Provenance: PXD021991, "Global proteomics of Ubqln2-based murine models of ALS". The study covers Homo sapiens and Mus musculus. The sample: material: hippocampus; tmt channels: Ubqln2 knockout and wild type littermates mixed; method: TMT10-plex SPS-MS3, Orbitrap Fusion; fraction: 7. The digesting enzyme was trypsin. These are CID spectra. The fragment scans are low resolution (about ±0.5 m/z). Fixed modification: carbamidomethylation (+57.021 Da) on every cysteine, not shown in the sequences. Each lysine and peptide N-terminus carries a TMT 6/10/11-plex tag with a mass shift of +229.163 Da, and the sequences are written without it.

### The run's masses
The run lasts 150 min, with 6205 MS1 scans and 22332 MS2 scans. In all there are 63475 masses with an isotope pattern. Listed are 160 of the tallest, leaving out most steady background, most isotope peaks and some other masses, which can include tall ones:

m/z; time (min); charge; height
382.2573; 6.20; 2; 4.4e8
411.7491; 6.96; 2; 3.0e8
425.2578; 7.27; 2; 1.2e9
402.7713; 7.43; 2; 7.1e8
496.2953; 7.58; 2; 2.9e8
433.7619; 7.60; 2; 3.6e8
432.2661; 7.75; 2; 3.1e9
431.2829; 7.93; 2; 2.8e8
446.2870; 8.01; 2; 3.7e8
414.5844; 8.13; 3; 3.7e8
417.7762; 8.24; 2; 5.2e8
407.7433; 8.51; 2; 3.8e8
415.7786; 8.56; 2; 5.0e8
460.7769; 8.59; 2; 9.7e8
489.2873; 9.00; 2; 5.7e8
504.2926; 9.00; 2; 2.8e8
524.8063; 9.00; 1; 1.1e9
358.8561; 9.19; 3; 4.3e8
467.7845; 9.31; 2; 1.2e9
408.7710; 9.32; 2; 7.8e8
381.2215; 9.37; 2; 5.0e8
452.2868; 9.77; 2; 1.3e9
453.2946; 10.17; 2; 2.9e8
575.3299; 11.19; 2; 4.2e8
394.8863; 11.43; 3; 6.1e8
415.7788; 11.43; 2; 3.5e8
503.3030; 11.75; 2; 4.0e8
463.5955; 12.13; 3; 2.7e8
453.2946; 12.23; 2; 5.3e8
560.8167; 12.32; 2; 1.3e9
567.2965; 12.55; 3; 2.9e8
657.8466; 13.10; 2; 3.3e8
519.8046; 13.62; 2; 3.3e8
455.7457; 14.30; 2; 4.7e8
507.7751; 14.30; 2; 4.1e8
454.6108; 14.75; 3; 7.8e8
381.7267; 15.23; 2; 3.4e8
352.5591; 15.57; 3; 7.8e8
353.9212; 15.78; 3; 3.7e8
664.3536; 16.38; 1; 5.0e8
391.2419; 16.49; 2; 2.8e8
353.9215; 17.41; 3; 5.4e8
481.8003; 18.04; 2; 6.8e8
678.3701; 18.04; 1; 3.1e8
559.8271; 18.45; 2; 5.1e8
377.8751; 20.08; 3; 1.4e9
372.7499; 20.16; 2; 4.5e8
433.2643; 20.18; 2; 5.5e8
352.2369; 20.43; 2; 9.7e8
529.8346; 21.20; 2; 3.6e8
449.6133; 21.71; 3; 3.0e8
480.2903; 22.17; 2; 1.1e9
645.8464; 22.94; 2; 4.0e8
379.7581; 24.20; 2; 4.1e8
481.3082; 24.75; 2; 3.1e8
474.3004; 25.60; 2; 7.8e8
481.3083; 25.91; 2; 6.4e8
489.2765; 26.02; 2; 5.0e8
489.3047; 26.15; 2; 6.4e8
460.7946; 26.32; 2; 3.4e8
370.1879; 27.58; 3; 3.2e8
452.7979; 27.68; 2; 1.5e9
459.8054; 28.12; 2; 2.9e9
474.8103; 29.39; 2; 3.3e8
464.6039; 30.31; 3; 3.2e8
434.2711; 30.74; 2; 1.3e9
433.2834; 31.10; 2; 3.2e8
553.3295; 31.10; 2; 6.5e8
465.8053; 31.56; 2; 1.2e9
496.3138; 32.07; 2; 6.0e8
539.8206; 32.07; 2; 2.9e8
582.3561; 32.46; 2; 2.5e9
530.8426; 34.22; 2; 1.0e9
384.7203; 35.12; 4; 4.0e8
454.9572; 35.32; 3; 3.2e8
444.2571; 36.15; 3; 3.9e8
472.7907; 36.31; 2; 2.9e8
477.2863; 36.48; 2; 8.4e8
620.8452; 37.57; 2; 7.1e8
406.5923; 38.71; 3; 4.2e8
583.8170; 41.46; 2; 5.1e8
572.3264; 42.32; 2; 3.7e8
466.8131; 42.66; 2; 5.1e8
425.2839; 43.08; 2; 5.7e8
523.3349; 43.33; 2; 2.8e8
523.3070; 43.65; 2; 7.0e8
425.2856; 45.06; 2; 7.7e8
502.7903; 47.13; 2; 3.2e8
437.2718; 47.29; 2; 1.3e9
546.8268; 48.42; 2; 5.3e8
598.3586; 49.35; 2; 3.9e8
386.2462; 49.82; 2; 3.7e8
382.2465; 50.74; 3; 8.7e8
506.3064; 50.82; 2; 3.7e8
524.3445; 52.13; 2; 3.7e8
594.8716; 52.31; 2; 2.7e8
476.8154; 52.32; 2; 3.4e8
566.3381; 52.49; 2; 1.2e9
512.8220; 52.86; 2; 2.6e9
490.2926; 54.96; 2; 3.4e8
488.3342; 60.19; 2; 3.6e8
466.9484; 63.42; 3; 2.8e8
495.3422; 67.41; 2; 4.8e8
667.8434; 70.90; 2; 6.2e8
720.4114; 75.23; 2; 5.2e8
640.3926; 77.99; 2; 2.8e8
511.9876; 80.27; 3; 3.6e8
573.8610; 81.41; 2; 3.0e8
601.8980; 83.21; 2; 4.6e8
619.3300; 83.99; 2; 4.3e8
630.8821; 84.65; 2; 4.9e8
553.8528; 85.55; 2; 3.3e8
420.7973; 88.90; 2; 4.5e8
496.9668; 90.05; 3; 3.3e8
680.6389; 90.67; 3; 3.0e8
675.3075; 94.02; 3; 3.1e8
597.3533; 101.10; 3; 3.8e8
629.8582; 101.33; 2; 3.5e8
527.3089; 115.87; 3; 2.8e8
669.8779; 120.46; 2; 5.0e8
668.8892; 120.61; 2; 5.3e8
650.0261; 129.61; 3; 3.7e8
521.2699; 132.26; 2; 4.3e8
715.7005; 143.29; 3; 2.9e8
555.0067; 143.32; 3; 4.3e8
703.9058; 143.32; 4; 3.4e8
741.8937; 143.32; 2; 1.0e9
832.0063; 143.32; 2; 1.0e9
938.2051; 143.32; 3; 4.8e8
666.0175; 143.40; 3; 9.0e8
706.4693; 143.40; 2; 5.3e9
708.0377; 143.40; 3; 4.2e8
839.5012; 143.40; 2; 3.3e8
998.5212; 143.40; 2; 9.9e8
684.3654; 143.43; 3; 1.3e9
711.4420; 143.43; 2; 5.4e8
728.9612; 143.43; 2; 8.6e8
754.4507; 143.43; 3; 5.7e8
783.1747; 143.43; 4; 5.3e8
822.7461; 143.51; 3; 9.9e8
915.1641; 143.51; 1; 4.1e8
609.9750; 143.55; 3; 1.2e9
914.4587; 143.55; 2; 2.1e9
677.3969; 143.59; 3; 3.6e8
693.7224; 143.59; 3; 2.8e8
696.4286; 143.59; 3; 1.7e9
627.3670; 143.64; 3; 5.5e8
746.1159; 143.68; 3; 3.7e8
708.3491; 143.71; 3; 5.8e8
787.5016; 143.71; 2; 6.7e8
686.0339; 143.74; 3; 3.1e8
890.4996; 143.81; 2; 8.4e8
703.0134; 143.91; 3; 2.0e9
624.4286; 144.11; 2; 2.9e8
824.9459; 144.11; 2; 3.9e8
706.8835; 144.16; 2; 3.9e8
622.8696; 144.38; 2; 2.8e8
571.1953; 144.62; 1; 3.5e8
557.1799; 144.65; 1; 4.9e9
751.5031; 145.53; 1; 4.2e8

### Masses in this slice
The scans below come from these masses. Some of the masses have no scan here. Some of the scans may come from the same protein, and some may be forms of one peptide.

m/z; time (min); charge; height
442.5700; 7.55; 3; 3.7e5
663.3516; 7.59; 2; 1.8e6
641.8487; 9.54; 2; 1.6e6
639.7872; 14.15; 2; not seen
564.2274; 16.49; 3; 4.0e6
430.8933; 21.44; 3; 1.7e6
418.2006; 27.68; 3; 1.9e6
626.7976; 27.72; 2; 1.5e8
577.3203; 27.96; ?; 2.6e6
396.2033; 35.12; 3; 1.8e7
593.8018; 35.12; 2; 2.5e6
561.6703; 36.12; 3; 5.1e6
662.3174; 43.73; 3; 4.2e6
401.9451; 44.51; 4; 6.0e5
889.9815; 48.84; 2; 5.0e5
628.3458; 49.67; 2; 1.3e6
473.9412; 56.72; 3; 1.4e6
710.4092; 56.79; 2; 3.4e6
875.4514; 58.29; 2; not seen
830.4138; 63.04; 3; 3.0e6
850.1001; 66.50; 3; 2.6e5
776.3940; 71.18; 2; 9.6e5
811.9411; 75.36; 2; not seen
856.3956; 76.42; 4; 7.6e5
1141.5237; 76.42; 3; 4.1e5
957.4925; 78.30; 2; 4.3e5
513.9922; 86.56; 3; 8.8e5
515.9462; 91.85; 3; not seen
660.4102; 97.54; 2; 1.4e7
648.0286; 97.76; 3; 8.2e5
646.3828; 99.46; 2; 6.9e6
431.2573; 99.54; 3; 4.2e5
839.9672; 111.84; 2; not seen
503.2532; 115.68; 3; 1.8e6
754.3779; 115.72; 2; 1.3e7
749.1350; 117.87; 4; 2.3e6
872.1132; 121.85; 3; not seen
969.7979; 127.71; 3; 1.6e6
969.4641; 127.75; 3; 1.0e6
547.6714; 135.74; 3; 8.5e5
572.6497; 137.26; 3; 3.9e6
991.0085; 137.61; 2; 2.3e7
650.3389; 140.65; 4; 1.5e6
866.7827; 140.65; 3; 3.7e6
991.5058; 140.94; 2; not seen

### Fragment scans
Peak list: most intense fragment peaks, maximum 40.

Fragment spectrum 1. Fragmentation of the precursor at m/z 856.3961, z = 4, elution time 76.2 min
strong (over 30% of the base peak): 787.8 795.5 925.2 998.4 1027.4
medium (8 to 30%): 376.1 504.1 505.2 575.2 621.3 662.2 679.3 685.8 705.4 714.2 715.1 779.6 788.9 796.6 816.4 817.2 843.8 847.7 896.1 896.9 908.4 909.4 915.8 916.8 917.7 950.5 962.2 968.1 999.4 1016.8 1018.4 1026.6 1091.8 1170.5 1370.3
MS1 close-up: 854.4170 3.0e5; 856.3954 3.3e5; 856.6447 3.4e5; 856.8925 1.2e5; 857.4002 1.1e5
Labelled peaks:
* 376.1 = y1+
* 504.1 = y2+
* 575.2 = y3+
* 662.2 = y4+
* 795.5 = y12++
* 896.9 = y14++
* 925.2 = y15++
* 1027.4 = y17++
* 1091.8 = y18++
* 1170.5 = b9+
* 787.8 = b13++
* 816.4 = b14++
* 915.8 = y15-H2O++
* 908.4 = b16-H2O++
* 998.4 = b7+ or y16++
* 505.2 = y2+ 13C
Candidate: PLNNNSEGDAEGFGSDPQQCANNDSAQK
Conf.: fairly confident, 90%

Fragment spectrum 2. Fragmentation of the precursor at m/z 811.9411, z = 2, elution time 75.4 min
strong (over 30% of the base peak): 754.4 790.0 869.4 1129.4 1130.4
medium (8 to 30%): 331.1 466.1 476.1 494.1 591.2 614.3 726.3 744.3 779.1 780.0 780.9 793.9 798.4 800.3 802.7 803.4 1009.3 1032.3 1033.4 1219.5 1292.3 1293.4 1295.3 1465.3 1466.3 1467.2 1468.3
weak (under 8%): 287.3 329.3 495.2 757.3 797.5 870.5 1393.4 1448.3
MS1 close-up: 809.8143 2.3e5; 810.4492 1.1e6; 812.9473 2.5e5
Labelled peaks:
* 614.3 = y5+
* 869.4 = y8+
* 1032.3 = y9+
* 1129.4 = y10+
* 331.1 = b1+
* 494.1 = b2+
* 591.2 = b3+
* 754.4 = b4+
* 1009.3 = b7+
* 1219.5 = b9+
* 476.1 = b2-H2O+
* 466.1 = a2+
* 726.3 = a4+
* 802.7 = parent-H2O++
* 495.2 = b2+ 13C
* 870.5 = y8+ 13C
* 1130.4 = y10+ 13C
Candidate: TYPYPGTPITQR
Conf.: confident, 99%

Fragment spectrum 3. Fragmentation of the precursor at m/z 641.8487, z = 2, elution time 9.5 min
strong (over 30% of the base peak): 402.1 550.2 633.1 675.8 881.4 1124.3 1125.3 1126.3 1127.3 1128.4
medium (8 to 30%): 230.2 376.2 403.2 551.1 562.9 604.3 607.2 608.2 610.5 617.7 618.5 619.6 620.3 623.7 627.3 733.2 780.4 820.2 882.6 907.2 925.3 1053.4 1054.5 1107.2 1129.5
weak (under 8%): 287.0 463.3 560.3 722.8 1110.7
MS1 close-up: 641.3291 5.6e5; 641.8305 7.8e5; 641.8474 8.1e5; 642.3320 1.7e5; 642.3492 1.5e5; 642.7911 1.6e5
Labelled peaks:
* 376.2 = y1+
* 463.3 = y2+
* 550.2 = y3+
* 780.4 = y5+
* 881.4 = y6+
* 287.0 = b1+
* 402.1 = b2+
* 604.3 = b4+
* 733.2 = b5+
* 820.2 = b6+
* 907.2 = b7+
* 633.1 = parent-H2O++
* 403.2 = b2+ 13C
* 551.1 = y3+ 13C
Candidate: GDTTESSK
Conf.: confident, 98%

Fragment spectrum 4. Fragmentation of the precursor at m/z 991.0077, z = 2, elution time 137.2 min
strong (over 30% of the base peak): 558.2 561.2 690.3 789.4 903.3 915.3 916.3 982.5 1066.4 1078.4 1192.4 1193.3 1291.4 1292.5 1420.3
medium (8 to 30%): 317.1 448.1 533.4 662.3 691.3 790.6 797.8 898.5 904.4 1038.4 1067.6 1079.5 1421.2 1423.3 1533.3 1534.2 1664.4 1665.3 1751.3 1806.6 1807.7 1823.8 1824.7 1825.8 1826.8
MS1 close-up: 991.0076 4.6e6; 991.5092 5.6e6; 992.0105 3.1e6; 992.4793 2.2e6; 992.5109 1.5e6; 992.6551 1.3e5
Labelled peaks:
* 558.2 = y5+
* 915.3 = y8+
* 1078.4 = y9+
* 1192.4 = y10+
* 1291.4 = y11+
* 317.1 = b1+
* 448.1 = b2+
* 561.2 = b3+
* 690.3 = b4+
* 789.4 = b5+
* 903.3 = b6+
* 1066.4 = b7+
* 1806.6 = b14+
* 662.3 = a4+
* 1038.4 = a7+
* 691.3 = b4+ 13C
* 904.4 = b6+ 13C
* 916.3 = y8+ 13C
* 1067.6 = b7+ 13C
* 1079.5 = y9+ 13C
* 1193.3 = y10+ 13C
* 1292.5 = y11+ 13C
* 1807.7 = b14+ 13C
Candidate: SMLEVNYPMENGIVR
Conf.: confident, 99%

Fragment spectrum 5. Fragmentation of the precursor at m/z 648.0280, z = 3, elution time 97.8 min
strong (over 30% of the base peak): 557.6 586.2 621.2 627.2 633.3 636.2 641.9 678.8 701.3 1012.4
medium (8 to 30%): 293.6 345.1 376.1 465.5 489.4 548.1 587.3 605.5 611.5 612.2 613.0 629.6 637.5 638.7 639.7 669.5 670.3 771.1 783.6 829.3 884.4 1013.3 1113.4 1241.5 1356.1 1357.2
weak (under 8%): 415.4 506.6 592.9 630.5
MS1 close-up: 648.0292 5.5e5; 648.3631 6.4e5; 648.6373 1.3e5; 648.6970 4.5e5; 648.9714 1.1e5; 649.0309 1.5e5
Labelled peaks:
* 376.1 = y1+
* 489.4 = y2+
* 586.2 = y3+
* 293.6 = y3++
* 701.3 = y4+
* 829.3 = y5+
* 415.4 = y5++
* 465.5 = y6++
* 771.1 = b4+
* 884.4 = b5+
* 1012.4 = b6+
* 506.6 = b6++
* 1113.4 = b7+
* 557.6 = b7++
* 1241.5 = b8+
* 621.2 = b8++
* 678.8 = b9++
* 548.1 = b7-H2O++
* 612.2 = b8-H2O++
* 641.9 = parent-H2O+++
* 587.3 = y3+ 13C
* 1013.3 = b6+ 13C
Candidate: QSYYLQTQDPIK
Conf.: confident, 99%

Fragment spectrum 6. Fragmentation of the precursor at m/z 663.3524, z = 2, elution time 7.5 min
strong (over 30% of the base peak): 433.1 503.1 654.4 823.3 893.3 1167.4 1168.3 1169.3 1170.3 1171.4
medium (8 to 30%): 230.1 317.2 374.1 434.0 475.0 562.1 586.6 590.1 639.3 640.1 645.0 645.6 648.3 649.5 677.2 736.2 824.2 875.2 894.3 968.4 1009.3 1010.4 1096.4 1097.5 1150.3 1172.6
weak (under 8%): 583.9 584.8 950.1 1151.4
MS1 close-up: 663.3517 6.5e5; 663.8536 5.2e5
Labelled peaks:
* 433.1 = y2+
* 736.2 = y5+
* 823.3 = y6+
* 1009.3 = y8+
* 317.2 = b1+
* 374.1 = b2+
* 503.1 = b3+
* 590.1 = b4+
* 677.2 = b5+
* 893.3 = b7+
* 950.1 = b8+
* 875.2 = b7-H2O+
* 475.0 = a3+
* 654.4 = parent-H2O++
* 434.0 = y2+ 13C
* 824.2 = y6+ 13C
* 894.3 = b7+ 13C
* 1010.4 = y8+ 13C
Candidate: SGESSSEGK
Conf.: confident, 99%

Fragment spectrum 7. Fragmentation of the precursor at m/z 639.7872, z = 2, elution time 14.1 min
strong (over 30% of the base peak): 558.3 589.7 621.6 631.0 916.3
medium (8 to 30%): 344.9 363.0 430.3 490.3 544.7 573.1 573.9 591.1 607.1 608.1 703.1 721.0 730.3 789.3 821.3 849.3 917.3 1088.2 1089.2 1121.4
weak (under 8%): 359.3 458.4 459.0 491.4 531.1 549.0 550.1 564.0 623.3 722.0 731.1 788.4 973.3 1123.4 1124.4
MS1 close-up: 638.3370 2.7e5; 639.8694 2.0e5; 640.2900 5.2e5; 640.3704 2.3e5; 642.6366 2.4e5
Labelled peaks:
* 363.0 = y4+
* 549.0 = y6+
* 721.0 = y8+
* 849.3 = y9+
* 430.3 = b2+
* 558.3 = b3+
* 730.3 = b5+
* 916.3 = b7+
* 973.3 = b8+
* 1088.2 = b9+
* 344.9 = y4-H2O+
* 531.1 = y6-H2O+
* 703.1 = y8-H2O+
* 631.0 = parent-H2O++
* 722.0 = y8+ 13C
* 917.3 = b7+ 13C
* 1089.2 = b9+ 13C
Candidate: SIQGDGEGDGD
Conf.: confident, 99%

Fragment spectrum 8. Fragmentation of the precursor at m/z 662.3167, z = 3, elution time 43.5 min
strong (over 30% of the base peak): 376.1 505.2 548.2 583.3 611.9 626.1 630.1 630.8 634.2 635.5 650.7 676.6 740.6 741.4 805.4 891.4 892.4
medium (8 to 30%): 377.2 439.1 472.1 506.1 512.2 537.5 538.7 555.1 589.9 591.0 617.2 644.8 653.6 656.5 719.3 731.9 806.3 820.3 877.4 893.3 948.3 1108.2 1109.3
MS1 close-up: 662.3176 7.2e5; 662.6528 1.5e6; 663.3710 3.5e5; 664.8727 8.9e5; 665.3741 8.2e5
Labelled peaks:
* 376.1 = y1+
* 505.2 = y2+
* 634.2 = y3+
* 877.4 = y6+
* 439.1 = y6++
* 548.2 = y8++
* 472.1 = b2+
* 719.3 = b4+
* 891.4 = b6+
* 948.3 = b7+
* 555.1 = b8++
* 611.9 = b10++
* 676.6 = b11++
* 740.6 = b12++
* 805.4 = b13++
* 617.2 = y3-NH3+
* 538.7 = y8-H2O++
* 731.9 = b12-H2O++
* 583.3 = y9++ or b9++
* 820.3 = y5+ or b5+
* 656.5 = parent-H2O+++
* 377.2 = y1+ 13C
* 506.1 = y2+ 13C
Candidate: LESCTAGCGGEEEK
Conf.: confident, 99%

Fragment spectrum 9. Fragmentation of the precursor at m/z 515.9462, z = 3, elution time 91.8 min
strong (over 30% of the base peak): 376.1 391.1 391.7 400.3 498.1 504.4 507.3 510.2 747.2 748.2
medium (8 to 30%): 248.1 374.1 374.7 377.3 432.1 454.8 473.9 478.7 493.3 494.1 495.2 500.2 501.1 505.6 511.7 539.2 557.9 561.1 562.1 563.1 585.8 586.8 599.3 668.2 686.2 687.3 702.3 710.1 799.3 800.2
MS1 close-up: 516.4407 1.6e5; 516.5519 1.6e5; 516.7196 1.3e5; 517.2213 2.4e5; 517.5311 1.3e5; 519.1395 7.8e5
Labelled peaks:
* 432.1 = y3+
* 561.1 = y4+
* 747.2 = y5+
* 374.1 = y5++
* 599.3 = b3+
* 799.3 = b5+
* 400.3 = b5++
* 493.3 = b6++
* 557.9 = b7++
* 391.1 = b5-H2O++
* 686.2 = b4+ or b9++
* 510.2 = parent-H2O+++
* 562.1 = y4+ 13C
Candidate: QLQSIWEQER
Conf.: fairly confident, 95%

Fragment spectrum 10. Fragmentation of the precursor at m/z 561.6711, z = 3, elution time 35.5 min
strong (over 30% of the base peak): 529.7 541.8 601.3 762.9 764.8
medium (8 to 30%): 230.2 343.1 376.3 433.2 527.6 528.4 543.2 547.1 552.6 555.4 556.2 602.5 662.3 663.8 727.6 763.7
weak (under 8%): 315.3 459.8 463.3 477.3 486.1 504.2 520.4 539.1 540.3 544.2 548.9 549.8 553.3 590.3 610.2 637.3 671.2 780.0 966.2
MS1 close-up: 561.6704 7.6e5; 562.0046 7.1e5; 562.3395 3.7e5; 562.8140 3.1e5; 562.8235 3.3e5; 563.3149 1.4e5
Labelled peaks:
* 376.3 = y1+
* 433.2 = y2+
* 504.2 = y3+
* 601.3 = y4+
* 343.1 = b1+
* 477.3 = b6++
* 541.8 = b7++
* 590.3 = b8++
* 315.3 = a1+
* 662.3 = y10-NH3++ or y10-H2O++
Candidate: IQRPTQEPAGK
Conf.: confident, 99%

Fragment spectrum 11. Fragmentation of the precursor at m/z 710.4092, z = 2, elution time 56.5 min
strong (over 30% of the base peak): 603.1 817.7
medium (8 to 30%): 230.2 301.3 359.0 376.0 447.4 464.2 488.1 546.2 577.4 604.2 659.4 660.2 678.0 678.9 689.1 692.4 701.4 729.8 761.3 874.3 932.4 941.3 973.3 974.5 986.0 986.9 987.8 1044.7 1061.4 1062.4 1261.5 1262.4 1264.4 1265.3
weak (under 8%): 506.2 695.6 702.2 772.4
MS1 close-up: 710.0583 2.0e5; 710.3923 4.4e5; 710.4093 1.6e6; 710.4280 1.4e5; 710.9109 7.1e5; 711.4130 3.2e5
Labelled peaks:
* 376.0 = y1+
* 447.4 = y2+
* 546.2 = y3+
* 659.4 = y4+
* 817.7 = y6+
* 932.4 = y7+
* 1061.4 = y8+
* 359.0 = b1+
* 488.1 = b2+
* 603.1 = b3+
* 761.3 = b5+
* 874.3 = b6+
* 973.3 = b7+
* 701.4 = parent-H2O++
* 604.2 = b3+ 13C
* 974.5 = b7+ 13C
Candidate: EEDGTLVAK
Conf.: confident, 99%

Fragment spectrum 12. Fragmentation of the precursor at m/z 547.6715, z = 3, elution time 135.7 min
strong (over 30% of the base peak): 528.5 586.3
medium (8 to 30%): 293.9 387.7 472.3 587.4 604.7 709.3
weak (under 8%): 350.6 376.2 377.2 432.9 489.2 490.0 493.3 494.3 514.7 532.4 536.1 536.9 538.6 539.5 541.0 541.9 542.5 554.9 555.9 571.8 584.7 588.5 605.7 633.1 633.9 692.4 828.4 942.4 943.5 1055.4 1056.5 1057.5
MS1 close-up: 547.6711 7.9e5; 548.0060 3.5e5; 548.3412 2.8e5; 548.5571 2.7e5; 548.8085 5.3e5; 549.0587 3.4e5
Labelled peaks:
* 376.2 = y1+
* 489.2 = y2+
* 586.3 = y3+
* 828.4 = b6+
* 293.9 = y3++ or b4++
* 528.5 = y7++ or b8++
* 377.2 = y1+ 13C
* 587.4 = y3+ 13C
Candidate: GAVELENLPLK
Conf.: fairly confident, 90%

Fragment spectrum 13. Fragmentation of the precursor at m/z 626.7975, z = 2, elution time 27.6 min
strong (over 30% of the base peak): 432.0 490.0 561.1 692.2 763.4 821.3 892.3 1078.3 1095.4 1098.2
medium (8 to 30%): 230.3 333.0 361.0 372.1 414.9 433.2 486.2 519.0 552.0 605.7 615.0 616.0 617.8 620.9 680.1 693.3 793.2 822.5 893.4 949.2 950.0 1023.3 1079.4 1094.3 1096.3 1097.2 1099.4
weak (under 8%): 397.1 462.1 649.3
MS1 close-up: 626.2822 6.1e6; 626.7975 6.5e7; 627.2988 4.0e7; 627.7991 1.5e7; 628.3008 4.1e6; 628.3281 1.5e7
Labelled peaks:
* 432.0 = y3+
* 692.2 = y5+
* 763.4 = y6+
* 892.3 = y7+
* 361.0 = b1+
* 490.0 = b2+
* 821.3 = b5+
* 949.2 = b6+
* 1078.3 = b7+
* 333.0 = a1+
* 462.1 = a2+
* 561.1 = y4+ or b3+
* 617.8 = parent-H2O++
* 433.2 = y3+ 13C
* 693.3 = y5+ 13C
* 893.4 = y7+ 13C
* 950.0 = b6+ 13C
* 1079.4 = b7+ 13C
Candidate: MEAMEQER
Conf.: confident, 99%

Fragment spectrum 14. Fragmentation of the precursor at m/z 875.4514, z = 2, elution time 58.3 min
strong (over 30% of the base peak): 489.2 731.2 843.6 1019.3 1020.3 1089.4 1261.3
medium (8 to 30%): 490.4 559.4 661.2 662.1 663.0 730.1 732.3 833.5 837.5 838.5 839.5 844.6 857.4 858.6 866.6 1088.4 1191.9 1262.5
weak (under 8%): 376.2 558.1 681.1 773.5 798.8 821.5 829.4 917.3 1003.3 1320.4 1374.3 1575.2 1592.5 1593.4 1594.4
Labelled peaks:
* 376.2 = y1+
* 489.2 = y2+
* 661.2 = y4+
* 833.5 = y6+
* 1019.3 = y8+
* 1320.4 = y11+
* 559.4 = b3+
* 731.2 = b5+
* 917.3 = b7+
* 1089.4 = b9+
* 1261.3 = b11+
* 1374.3 = b12+
* 866.6 = parent-H2O++
* 662.1 = y4+ 13C
* 732.3 = b5+ 13C
* 1020.3 = y8+ 13C
* 1262.5 = b11+ 13C
Candidate: SIQ[Deamidated]GDGEGDGDLK
Conf.: confident, 98%

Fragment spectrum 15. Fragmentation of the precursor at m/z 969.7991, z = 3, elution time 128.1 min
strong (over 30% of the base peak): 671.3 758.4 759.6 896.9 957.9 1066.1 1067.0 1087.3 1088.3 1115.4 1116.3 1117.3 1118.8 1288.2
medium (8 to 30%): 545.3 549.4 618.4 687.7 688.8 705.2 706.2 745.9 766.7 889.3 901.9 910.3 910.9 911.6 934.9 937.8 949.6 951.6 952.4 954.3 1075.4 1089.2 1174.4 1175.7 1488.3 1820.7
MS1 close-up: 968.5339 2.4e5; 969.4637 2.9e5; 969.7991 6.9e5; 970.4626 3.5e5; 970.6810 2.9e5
Labelled peaks:
* 671.3 = y6+
* 758.4 = y7+
* 889.3 = y8+
* 1087.3 = y10+
* 1174.4 = y11+
* 766.7 = y14++
* 896.9 = y16++
* 1115.4 = b9+
* 910.9 = b15++
* 1075.4 = b18++
* 1118.8 = b19++
* 1066.1 = b18-H2O++
* 1088.3 = y10+ 13C
* 1116.3 = b9+ 13C
Candidate: GPPEGSETMPYIDESPTMSPQLSAR at M+1
Conf.: fairly confident, 90%

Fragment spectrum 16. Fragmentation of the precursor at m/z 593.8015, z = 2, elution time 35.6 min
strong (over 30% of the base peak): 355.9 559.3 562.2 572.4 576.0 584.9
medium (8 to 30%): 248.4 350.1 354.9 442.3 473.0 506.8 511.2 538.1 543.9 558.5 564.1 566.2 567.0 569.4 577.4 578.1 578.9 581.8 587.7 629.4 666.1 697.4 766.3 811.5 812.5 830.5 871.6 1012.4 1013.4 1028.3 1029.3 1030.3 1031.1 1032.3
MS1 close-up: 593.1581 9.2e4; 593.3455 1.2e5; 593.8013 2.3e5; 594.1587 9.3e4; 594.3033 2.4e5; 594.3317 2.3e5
Labelled peaks:
* 511.2 = b3+
* 697.4 = b4+
* 1012.4 = b6+
* 584.9 = parent-H2O++
* 1013.4 = b6+ 13C
Candidate: GSHWWER
Conf.: fairly confident, 85%

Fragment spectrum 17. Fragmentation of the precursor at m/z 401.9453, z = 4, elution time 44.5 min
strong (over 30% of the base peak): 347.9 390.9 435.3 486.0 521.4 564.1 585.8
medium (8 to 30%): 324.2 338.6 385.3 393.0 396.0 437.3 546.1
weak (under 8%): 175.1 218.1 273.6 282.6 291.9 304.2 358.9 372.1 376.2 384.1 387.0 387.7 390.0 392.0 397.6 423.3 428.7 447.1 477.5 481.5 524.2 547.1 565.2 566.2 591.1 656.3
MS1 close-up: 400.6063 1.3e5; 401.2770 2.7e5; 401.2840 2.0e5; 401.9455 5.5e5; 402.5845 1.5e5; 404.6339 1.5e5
Labelled peaks:
* 175.1 = y1+
* 304.2 = y2+
* 435.3 = y3+
* 564.1 = y4+
* 393.0 = b1+
* 437.3 = b5++
* 486.0 = b6++
* 521.4 = b7++
* 585.8 = b8++
* 546.1 = y4-H2O+
* 547.1 = y4-H2O+ 13C
* 565.2 = y4+ 13C
Candidate: YDHLDPAEMER
Conf.: confident, 99%

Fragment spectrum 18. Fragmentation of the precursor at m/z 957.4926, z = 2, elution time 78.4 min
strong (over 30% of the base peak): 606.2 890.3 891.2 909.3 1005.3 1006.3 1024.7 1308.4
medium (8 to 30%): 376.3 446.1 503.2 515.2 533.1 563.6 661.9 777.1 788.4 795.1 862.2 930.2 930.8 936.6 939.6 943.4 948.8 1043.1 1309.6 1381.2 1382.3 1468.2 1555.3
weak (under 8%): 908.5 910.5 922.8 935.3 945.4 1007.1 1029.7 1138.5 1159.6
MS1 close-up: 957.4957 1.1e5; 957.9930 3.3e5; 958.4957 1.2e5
Labelled peaks:
* 376.3 = y1+
* 606.2 = y3+
* 909.3 = y6+
* 1024.7 = y7+
* 1555.3 = y12+
* 446.1 = b2+
* 533.1 = b3+
* 777.1 = b5+
* 890.3 = b6+
* 1005.3 = b7+
* 1308.4 = b10+
* 515.2 = b3-H2O+
* 862.2 = a6+
* 910.5 = y6+ 13C
* 1006.3 = b7+ 13C
Candidate: ESSPFIN[Deamidated]STDTEK
Conf.: confident, 99%

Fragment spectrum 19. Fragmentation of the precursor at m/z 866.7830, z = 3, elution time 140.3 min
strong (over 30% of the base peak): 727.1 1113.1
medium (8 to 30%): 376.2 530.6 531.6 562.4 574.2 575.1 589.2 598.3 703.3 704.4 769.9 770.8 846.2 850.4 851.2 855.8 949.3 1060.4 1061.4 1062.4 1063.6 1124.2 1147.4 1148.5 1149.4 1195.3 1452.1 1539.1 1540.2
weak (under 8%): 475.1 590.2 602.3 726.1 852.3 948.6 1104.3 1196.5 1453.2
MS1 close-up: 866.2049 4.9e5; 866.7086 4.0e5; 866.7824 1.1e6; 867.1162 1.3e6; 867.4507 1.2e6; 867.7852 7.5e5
Labelled peaks:
* 376.2 = y1+
* 475.1 = y2+
* 589.2 = y3+
* 703.3 = y4+
* 850.4 = y5+
* 1060.4 = y7+
* 1147.4 = y8+
* 574.2 = y8++
* 562.4 = b8++
* 598.3 = b9++
* 726.1 = b11++
* 769.9 = b12++
* 948.6 = b15++
* 846.2 = b6-NH3+
Candidate: QSSMTVMEAQESPLFNNVK
Conf.: fairly confident, 90%

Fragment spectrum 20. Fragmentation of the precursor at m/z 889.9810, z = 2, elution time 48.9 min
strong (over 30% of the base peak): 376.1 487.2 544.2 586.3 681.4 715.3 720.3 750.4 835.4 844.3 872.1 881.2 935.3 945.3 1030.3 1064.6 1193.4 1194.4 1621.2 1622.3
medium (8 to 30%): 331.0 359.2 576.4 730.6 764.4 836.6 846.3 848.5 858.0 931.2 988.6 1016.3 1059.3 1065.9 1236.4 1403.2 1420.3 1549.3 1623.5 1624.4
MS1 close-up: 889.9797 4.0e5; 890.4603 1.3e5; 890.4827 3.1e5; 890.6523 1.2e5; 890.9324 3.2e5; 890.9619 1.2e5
Labelled peaks:
* 376.1 = y1+
* 576.4 = y3+
* 720.3 = y5+
* 848.5 = y7+
* 935.3 = y8+
* 1064.6 = y9+
* 1193.4 = y10+
* 359.2 = b1+
* 487.2 = b2+
* 586.3 = b3+
* 715.3 = b4+
* 844.3 = b5+
* 931.2 = b6+
* 988.6 = b7+
* 1059.3 = b8+
* 331.0 = a1+
* 881.2 = parent-H2O++
* 1194.4 = y10+ 13C
Candidate: EQVEESGAGSSLK
Conf.: confident, 99%

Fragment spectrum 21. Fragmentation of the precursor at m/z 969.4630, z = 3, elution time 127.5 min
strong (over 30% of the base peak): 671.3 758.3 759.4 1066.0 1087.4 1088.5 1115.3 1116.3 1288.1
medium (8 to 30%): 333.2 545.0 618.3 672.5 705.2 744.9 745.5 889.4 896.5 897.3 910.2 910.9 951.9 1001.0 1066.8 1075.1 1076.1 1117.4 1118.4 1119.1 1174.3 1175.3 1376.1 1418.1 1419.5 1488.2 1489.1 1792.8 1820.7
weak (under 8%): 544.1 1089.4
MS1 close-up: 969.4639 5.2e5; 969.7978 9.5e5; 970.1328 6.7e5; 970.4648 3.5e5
Labelled peaks:
* 333.2 = y3+
* 671.3 = y6+
* 758.3 = y7+
* 889.4 = y8+
* 1087.4 = y10+
* 544.1 = y10++
* 896.5 = y16++
* 1115.3 = b9+
* 744.9 = b12++
* 910.9 = b15++
* 1075.1 = b18++
* 1066.0 = b18-H2O++
* 759.4 = y7+ 13C
* 1116.3 = b9+ 13C
Candidate: GPPEGSETMPYIDESPTMSPQLSAR
Conf.: fairly confident, 90%

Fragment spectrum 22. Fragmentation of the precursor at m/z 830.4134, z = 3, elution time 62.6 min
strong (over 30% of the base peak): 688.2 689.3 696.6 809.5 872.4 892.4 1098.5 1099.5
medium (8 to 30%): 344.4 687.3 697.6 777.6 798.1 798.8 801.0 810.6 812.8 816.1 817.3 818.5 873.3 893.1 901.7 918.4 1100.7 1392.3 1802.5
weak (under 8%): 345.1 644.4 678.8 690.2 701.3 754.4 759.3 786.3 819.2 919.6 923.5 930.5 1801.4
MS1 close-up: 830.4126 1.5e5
Labelled peaks:
* 688.2 = y4+
* 345.1 = y4++
* 817.3 = y5+
* 918.4 = y6+
* 696.6 = y10++
* 809.5 = y12++
* 923.5 = y15++
* 644.4 = b4+
* 701.3 = b5+
* 872.4 = b7+
* 1098.5 = b9+
* 786.3 = b13++
* 901.7 = b15++
* 687.3 = y10-H2O++
* 777.6 = b13-H2O++
* 892.4 = b15-H2O++
* 689.3 = y4+ 13C
* 873.3 = b7+ 13C
* 1099.5 = b9+ 13C
Candidate: AETLGGNPEPCSETEPSQK
Conf.: fairly confident, 90%

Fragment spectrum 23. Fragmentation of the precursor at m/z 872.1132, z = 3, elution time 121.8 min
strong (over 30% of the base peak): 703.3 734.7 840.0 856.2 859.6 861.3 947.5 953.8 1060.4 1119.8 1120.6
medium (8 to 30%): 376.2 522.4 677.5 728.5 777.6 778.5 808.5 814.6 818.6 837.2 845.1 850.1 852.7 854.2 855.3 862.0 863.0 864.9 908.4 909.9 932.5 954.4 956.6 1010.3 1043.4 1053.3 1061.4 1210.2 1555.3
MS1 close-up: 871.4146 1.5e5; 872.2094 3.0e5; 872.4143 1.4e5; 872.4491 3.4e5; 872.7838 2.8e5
Compared with scan 19, this peptide measures about 15.99 Da heavier. Recurring here: scan 19's y1+, y4+, y5+ and y7+. Shifted by that mass, divided by the ion's charge: that scan's b12++ to 777.6, b15++ to 956.6.
Labelled peaks:
* 376.2 = y1+
* 703.3 = y4+
* 850.1 = y5+
* 1060.4 = y7+
* 1010.3 = b7+
* 1210.2 = b9+
* 734.7 = b11++
* 777.6 = b12++
* 956.6 = b15++
* 1119.8 = b18++
* 1043.4 = y7-NH3+
* 861.3 = b6-H2O+
* 947.5 = b15-H2O++
* 1061.4 = y7+ 13C
Candidate: QSSM[Oxidation]TVMEAQESPLFNNVK
Conf.: tentative, 60%
Alternatives: QSSMTVM[Oxidation]EAQESPLFNNVK, doubtful, 30%

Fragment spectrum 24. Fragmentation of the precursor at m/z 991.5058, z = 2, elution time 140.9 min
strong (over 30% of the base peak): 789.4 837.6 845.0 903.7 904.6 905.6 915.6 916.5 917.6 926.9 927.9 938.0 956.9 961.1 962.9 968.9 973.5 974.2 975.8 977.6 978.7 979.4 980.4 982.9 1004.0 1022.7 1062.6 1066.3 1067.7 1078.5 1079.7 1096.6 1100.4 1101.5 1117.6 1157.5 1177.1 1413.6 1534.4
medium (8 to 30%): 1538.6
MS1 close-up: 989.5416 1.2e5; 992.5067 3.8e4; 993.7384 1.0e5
Labelled peaks: none made
Candidate: unknown

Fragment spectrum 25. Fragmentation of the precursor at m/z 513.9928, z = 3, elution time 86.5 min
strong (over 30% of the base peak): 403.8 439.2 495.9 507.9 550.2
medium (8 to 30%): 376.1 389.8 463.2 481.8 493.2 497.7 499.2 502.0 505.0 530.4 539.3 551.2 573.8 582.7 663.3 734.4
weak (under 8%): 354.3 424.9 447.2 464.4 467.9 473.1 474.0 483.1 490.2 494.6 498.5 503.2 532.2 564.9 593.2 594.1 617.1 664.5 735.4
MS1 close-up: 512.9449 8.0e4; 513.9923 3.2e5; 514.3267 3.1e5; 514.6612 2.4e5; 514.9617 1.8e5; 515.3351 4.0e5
Labelled peaks:
* 376.1 = y1+
* 463.2 = y2+
* 550.2 = y3+
* 663.3 = y4+
* 734.4 = y5+
* 403.8 = b6++
* 439.2 = b7++
* 495.9 = b8++
* 539.3 = b9++
* 582.7 = b10++
* 532.2 = y3-H2O+
* 530.4 = b9-H2O++
* 573.8 = b10-H2O++
* 507.9 = parent-H2O+++
* 464.4 = y2+ 13C
* 551.2 = y3+ 13C
* 664.5 = y4+ 13C
* 735.4 = y5+ 13C
Candidate: LLHGGVAISSK
Conf.: confident, 99%

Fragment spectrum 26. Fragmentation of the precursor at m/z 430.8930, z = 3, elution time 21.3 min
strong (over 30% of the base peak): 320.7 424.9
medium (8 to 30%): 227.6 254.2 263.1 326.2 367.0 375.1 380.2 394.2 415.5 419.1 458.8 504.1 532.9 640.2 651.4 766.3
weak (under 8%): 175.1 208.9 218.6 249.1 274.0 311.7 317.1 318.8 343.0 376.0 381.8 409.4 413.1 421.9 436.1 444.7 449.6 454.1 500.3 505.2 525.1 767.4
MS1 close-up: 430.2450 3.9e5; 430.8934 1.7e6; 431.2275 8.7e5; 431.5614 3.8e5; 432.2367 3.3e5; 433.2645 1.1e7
Labelled peaks:
* 175.1 = y1+
* 274.0 = y2+
* 375.1 = y3+
* 504.1 = y4+
* 326.2 = y5++
* 766.3 = y6+
* 419.1 = y7++
* 367.0 = b1+
* 454.1 = b2+
* 227.6 = b2++
* 525.1 = b3+
* 263.1 = b3++
* 640.2 = b4+
* 320.7 = b4++
* 394.2 = b5++
* 458.8 = b6++
* 317.1 = y5-H2O++
* 436.1 = b2-H2O+
* 449.6 = b6-H2O++
* 424.9 = parent-H2O+++
* 376.0 = y3+ 13C
* 505.2 = y4+ 13C
* 767.4 = y6+ 13C
Candidate: HSADFETVR
Conf.: confident, 99%

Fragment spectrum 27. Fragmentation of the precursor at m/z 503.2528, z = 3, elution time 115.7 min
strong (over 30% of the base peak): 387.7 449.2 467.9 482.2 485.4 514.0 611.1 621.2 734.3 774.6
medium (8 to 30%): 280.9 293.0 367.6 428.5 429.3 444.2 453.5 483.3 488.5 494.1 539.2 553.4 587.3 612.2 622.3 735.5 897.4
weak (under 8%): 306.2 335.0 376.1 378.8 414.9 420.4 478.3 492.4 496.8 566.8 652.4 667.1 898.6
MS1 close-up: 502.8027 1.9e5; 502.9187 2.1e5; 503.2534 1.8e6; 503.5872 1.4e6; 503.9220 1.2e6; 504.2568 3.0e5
Labelled peaks:
* 335.0 = y2+
* 482.2 = y3+
* 611.1 = y4+
* 306.2 = y4++
* 387.7 = y5++
* 444.2 = y6++
* 492.4 = b2+
* 621.2 = b3+
* 734.3 = b4+
* 367.6 = b4++
* 897.4 = b5+
* 449.2 = b5++
* 514.0 = b6++
* 587.3 = b7++
* 378.8 = y5-H2O++
* 483.3 = y3+ 13C
* 612.2 = y4+ 13C
* 622.3 = b3+ 13C
* 735.5 = b4+ 13C
* 898.6 = b5+ 13C
Candidate: VYEIYEFCR
Conf.: confident, 99%

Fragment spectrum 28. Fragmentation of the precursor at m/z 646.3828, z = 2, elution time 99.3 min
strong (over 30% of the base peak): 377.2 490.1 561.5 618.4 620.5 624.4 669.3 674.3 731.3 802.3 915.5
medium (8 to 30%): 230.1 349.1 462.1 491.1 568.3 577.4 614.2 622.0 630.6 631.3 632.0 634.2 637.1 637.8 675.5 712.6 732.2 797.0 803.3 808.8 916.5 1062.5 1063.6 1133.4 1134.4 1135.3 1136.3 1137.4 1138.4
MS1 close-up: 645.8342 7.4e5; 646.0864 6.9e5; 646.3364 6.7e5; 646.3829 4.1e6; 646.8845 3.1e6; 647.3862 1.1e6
Labelled peaks:
* 618.4 = y6+
* 731.3 = y7+
* 802.3 = y8+
* 915.5 = y9+
* 490.1 = b2+
* 674.3 = b4+
* 349.1 = a1+
* 462.1 = a2+
* 377.2 = y3+ or b1+
* 561.5 = y5+ or b3+
* 491.1 = b2+ 13C
* 732.2 = y7+ 13C
* 803.3 = y8+ 13C
* 916.5 = y9+ 13C
Candidate: FIAIGPSTTR
Conf.: confident, 99%

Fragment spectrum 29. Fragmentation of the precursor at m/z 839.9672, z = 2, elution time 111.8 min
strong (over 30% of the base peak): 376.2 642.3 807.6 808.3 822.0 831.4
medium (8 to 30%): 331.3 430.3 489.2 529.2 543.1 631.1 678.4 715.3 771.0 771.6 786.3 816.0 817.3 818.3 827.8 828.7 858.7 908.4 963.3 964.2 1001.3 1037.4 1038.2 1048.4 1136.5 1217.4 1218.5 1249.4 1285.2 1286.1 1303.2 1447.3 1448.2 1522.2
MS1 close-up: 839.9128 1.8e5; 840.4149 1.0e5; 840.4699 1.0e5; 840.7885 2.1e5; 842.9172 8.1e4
Labelled peaks:
* 908.4 = y8+
* 1037.4 = y9+
* 1136.5 = y10+
* 1249.4 = y11+
* 331.3 = b1+
* 430.3 = b2+
* 543.1 = b3+
* 642.3 = b4+
* 1038.2 = y9+ 13C
Candidate: TVLVESYTLPDGR
Conf.: confident, 99%

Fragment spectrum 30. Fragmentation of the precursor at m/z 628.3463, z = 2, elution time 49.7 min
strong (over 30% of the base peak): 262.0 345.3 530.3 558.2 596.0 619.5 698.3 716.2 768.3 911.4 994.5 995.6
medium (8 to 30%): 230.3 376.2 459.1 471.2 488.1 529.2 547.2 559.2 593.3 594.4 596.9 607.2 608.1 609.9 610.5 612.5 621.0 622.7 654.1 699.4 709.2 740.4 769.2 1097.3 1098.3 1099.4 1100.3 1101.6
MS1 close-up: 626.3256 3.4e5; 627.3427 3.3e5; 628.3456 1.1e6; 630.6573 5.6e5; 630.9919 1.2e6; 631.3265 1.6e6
Labelled peaks:
* 262.0 = y2+
* 488.1 = y4+
* 698.3 = y6+
* 911.4 = y9+
* 345.3 = b1+
* 459.1 = b3+
* 558.2 = b4+
* 768.3 = b6+
* 994.5 = b8+
* 619.5 = parent-H2O++
* 559.2 = b4+ 13C
* 699.4 = y6+ 13C
* 769.2 = b6+ 13C
* 995.6 = b8+ 13C
Candidate: DGGVPLPESR
Conf.: confident, 98%

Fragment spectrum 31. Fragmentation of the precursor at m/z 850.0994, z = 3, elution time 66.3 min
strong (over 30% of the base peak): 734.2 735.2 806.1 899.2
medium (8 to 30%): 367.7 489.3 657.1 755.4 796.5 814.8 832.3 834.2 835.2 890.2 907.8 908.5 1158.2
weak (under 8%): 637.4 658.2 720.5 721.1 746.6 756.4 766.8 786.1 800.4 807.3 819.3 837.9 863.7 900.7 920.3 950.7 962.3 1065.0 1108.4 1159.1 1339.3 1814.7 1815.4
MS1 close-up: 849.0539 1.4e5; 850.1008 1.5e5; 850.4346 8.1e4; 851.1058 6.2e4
Labelled peaks:
* 637.4 = y7+
* 734.2 = y8+
* 367.7 = y8++
* 920.3 = y10+
* 1108.4 = y12+
* 489.3 = b3+
* 657.1 = b5+
* 1339.3 = b12+
* 721.1 = b13++
* 814.8 = b15++
* 1814.7 = b17+
* 907.8 = b17++
* 755.4 = b14-H2O++
* 806.1 = b15-H2O++
* 834.2 = b16-H2O++
* 899.2 = b17-H2O++
* 835.2 = b7-H2O+ or b16-NH3++
* 735.2 = y8+ 13C
Candidate: TGTPAPVSQAEATSTGEPPPGPGGR
Conf.: fairly confident, 90%

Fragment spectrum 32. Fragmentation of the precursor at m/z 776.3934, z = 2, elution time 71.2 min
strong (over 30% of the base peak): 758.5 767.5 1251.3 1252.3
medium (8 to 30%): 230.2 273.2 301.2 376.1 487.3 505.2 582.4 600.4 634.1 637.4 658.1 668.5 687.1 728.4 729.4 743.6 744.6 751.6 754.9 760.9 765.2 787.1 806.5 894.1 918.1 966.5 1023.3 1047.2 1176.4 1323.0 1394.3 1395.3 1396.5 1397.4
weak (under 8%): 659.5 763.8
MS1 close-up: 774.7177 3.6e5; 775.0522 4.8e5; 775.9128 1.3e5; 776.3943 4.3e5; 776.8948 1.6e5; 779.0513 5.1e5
Labelled peaks:
* 376.1 = y1+
* 505.2 = y2+
* 634.1 = y3+
* 765.2 = y4+
* 894.1 = y5+
* 1023.3 = y6+
* 1251.3 = y8+
* 301.2 = b1+
* 658.1 = b4+
* 787.1 = b5+
* 918.1 = b6+
* 1047.2 = b7+
* 1176.4 = b8+
* 767.5 = parent-H2O++
* 1252.3 = y8+ 13C
Candidate: APMEEMEEK
Conf.: confident, 99%

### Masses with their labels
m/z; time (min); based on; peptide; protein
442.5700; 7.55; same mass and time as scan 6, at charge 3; SGESSSEGK; Ppp1r16b
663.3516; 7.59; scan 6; SGESSSEGK; Ppp1r16b
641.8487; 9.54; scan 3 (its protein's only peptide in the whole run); GDTTESSK; Tph2 (rests on one peptide)
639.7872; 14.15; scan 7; SIQGDGEGDGD; Napb
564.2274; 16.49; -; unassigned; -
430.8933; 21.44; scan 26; HSADFETVR; Actr2
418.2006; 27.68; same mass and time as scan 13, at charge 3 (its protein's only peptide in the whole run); MEAMEQER; Rph3a (rests on one peptide)
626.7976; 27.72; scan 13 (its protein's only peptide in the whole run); MEAMEQER; Rph3a (rests on one peptide)
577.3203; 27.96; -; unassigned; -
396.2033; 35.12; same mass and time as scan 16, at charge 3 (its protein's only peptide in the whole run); GSHWWER; Hacd3 (rests on one peptide)
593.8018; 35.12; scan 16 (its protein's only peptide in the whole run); GSHWWER; Hacd3 (rests on one peptide)
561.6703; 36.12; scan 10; IQRPTQEPAGK; Peak1
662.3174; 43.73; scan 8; LESCTAGCGGEEEK; Osbp2
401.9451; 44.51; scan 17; YDHLDPAEMER; Hspa4l
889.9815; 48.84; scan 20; EQVEESGAGSSLK; Golgb1
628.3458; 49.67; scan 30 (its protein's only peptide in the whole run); DGGVPLPESR; Kctd10 (rests on one peptide)
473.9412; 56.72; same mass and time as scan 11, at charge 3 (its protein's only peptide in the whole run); EEDGTLVAK; Selenoo (rests on one peptide)
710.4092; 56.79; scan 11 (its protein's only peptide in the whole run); EEDGTLVAK; Selenoo (rests on one peptide)
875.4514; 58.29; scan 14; SIQ[Deamidated]GDGEGDGDLK; Napb
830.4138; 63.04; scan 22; AETLGGNPEPCSETEPSQK; Peak1
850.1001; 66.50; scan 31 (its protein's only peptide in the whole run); TGTPAPVSQAEATSTGEPPPGPGGR; Kcnh3 (rests on one peptide)
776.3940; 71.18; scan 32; APMEEMEEK; Ppp1r16b
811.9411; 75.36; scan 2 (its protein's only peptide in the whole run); TYPYPGTPITQR; Fbxo42 (rests on one peptide)
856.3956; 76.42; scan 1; PLNNNSEGDAEGFGSDPQQCANNDSAQK; Peak1
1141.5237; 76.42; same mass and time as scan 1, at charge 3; PLNNNSEGDAEGFGSDPQQCANNDSAQK; Peak1
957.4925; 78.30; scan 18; ESSPFIN[Deamidated]STDTEK; Slc12a5
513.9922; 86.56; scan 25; LLHGGVAISSK; Pi4kb
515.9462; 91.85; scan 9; QLQSIWEQER; Pi4kb
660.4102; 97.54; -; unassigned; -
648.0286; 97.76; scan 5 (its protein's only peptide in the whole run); QSYYLQTQDPIK; Smg7 (rests on one peptide)
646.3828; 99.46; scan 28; FIAIGPSTTR; Uros
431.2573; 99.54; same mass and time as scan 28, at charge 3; FIAIGPSTTR; Uros
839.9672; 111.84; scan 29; TVLVESYTLPDGR; Actr2
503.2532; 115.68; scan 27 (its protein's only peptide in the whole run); VYEIYEFCR; Ube3a (rests on one peptide)
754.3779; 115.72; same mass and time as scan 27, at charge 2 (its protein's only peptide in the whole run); VYEIYEFCR; Ube3a (rests on one peptide)
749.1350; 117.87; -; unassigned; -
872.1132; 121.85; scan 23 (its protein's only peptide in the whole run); QSSM[Oxidation]TVMEAQESPLFNNVK (site uncertain); Vps25 (rests on one peptide)
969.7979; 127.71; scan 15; GPPEGSETMPYIDESPTMSPQLSAR at M+1; Abr
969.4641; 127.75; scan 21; GPPEGSETMPYIDESPTMSPQLSAR; Abr
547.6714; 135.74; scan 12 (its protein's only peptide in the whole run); GAVELENLPLK; Vps13d (rests on one peptide)
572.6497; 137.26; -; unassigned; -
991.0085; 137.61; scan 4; SMLEVNYPMENGIVR; Actr2
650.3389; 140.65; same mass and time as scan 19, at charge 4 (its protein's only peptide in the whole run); QSSMTVMEAQESPLFNNVK; Vps25 (rests on one peptide)
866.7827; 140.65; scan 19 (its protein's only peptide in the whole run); QSSMTVMEAQESPLFNNVK; Vps25 (rests on one peptide)
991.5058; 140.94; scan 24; unassigned; -

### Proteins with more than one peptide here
- Scans 1, 10 and 22: 3 peptides of Inactive tyrosine-protein kinase PEAK1 (Peak1, Q69Z38). These scans cover residues 115-142, 731-741 and 1416-1434 of its 1735 residues.
- Scans 4, 26 and 29: 3 peptides of Actin-related protein 2 (Actr2, P61161). These scans cover residues 66-80, 206-214 and 238-250 of its 394 residues.
- Scans 6 and 32: 2 peptides of Protein phosphatase 1 regulatory inhibitor subunit 16B (Ppp1r16b, Q8VHQ3). These scans cover residues 510-518 and 552-560 of its 568 residues.
- Scans 7 and 14: 2 peptides of Beta-soluble NSF attachment protein (Napb, P28663). These scans cover residues 286-298 of its 298 residues.
- Scans 9 and 25: 2 peptides of Phosphatidylinositol 4-kinase beta (Pi4kb, Q8BKC8). These scans cover residues 61-71 and 581-590 of its 816 residues.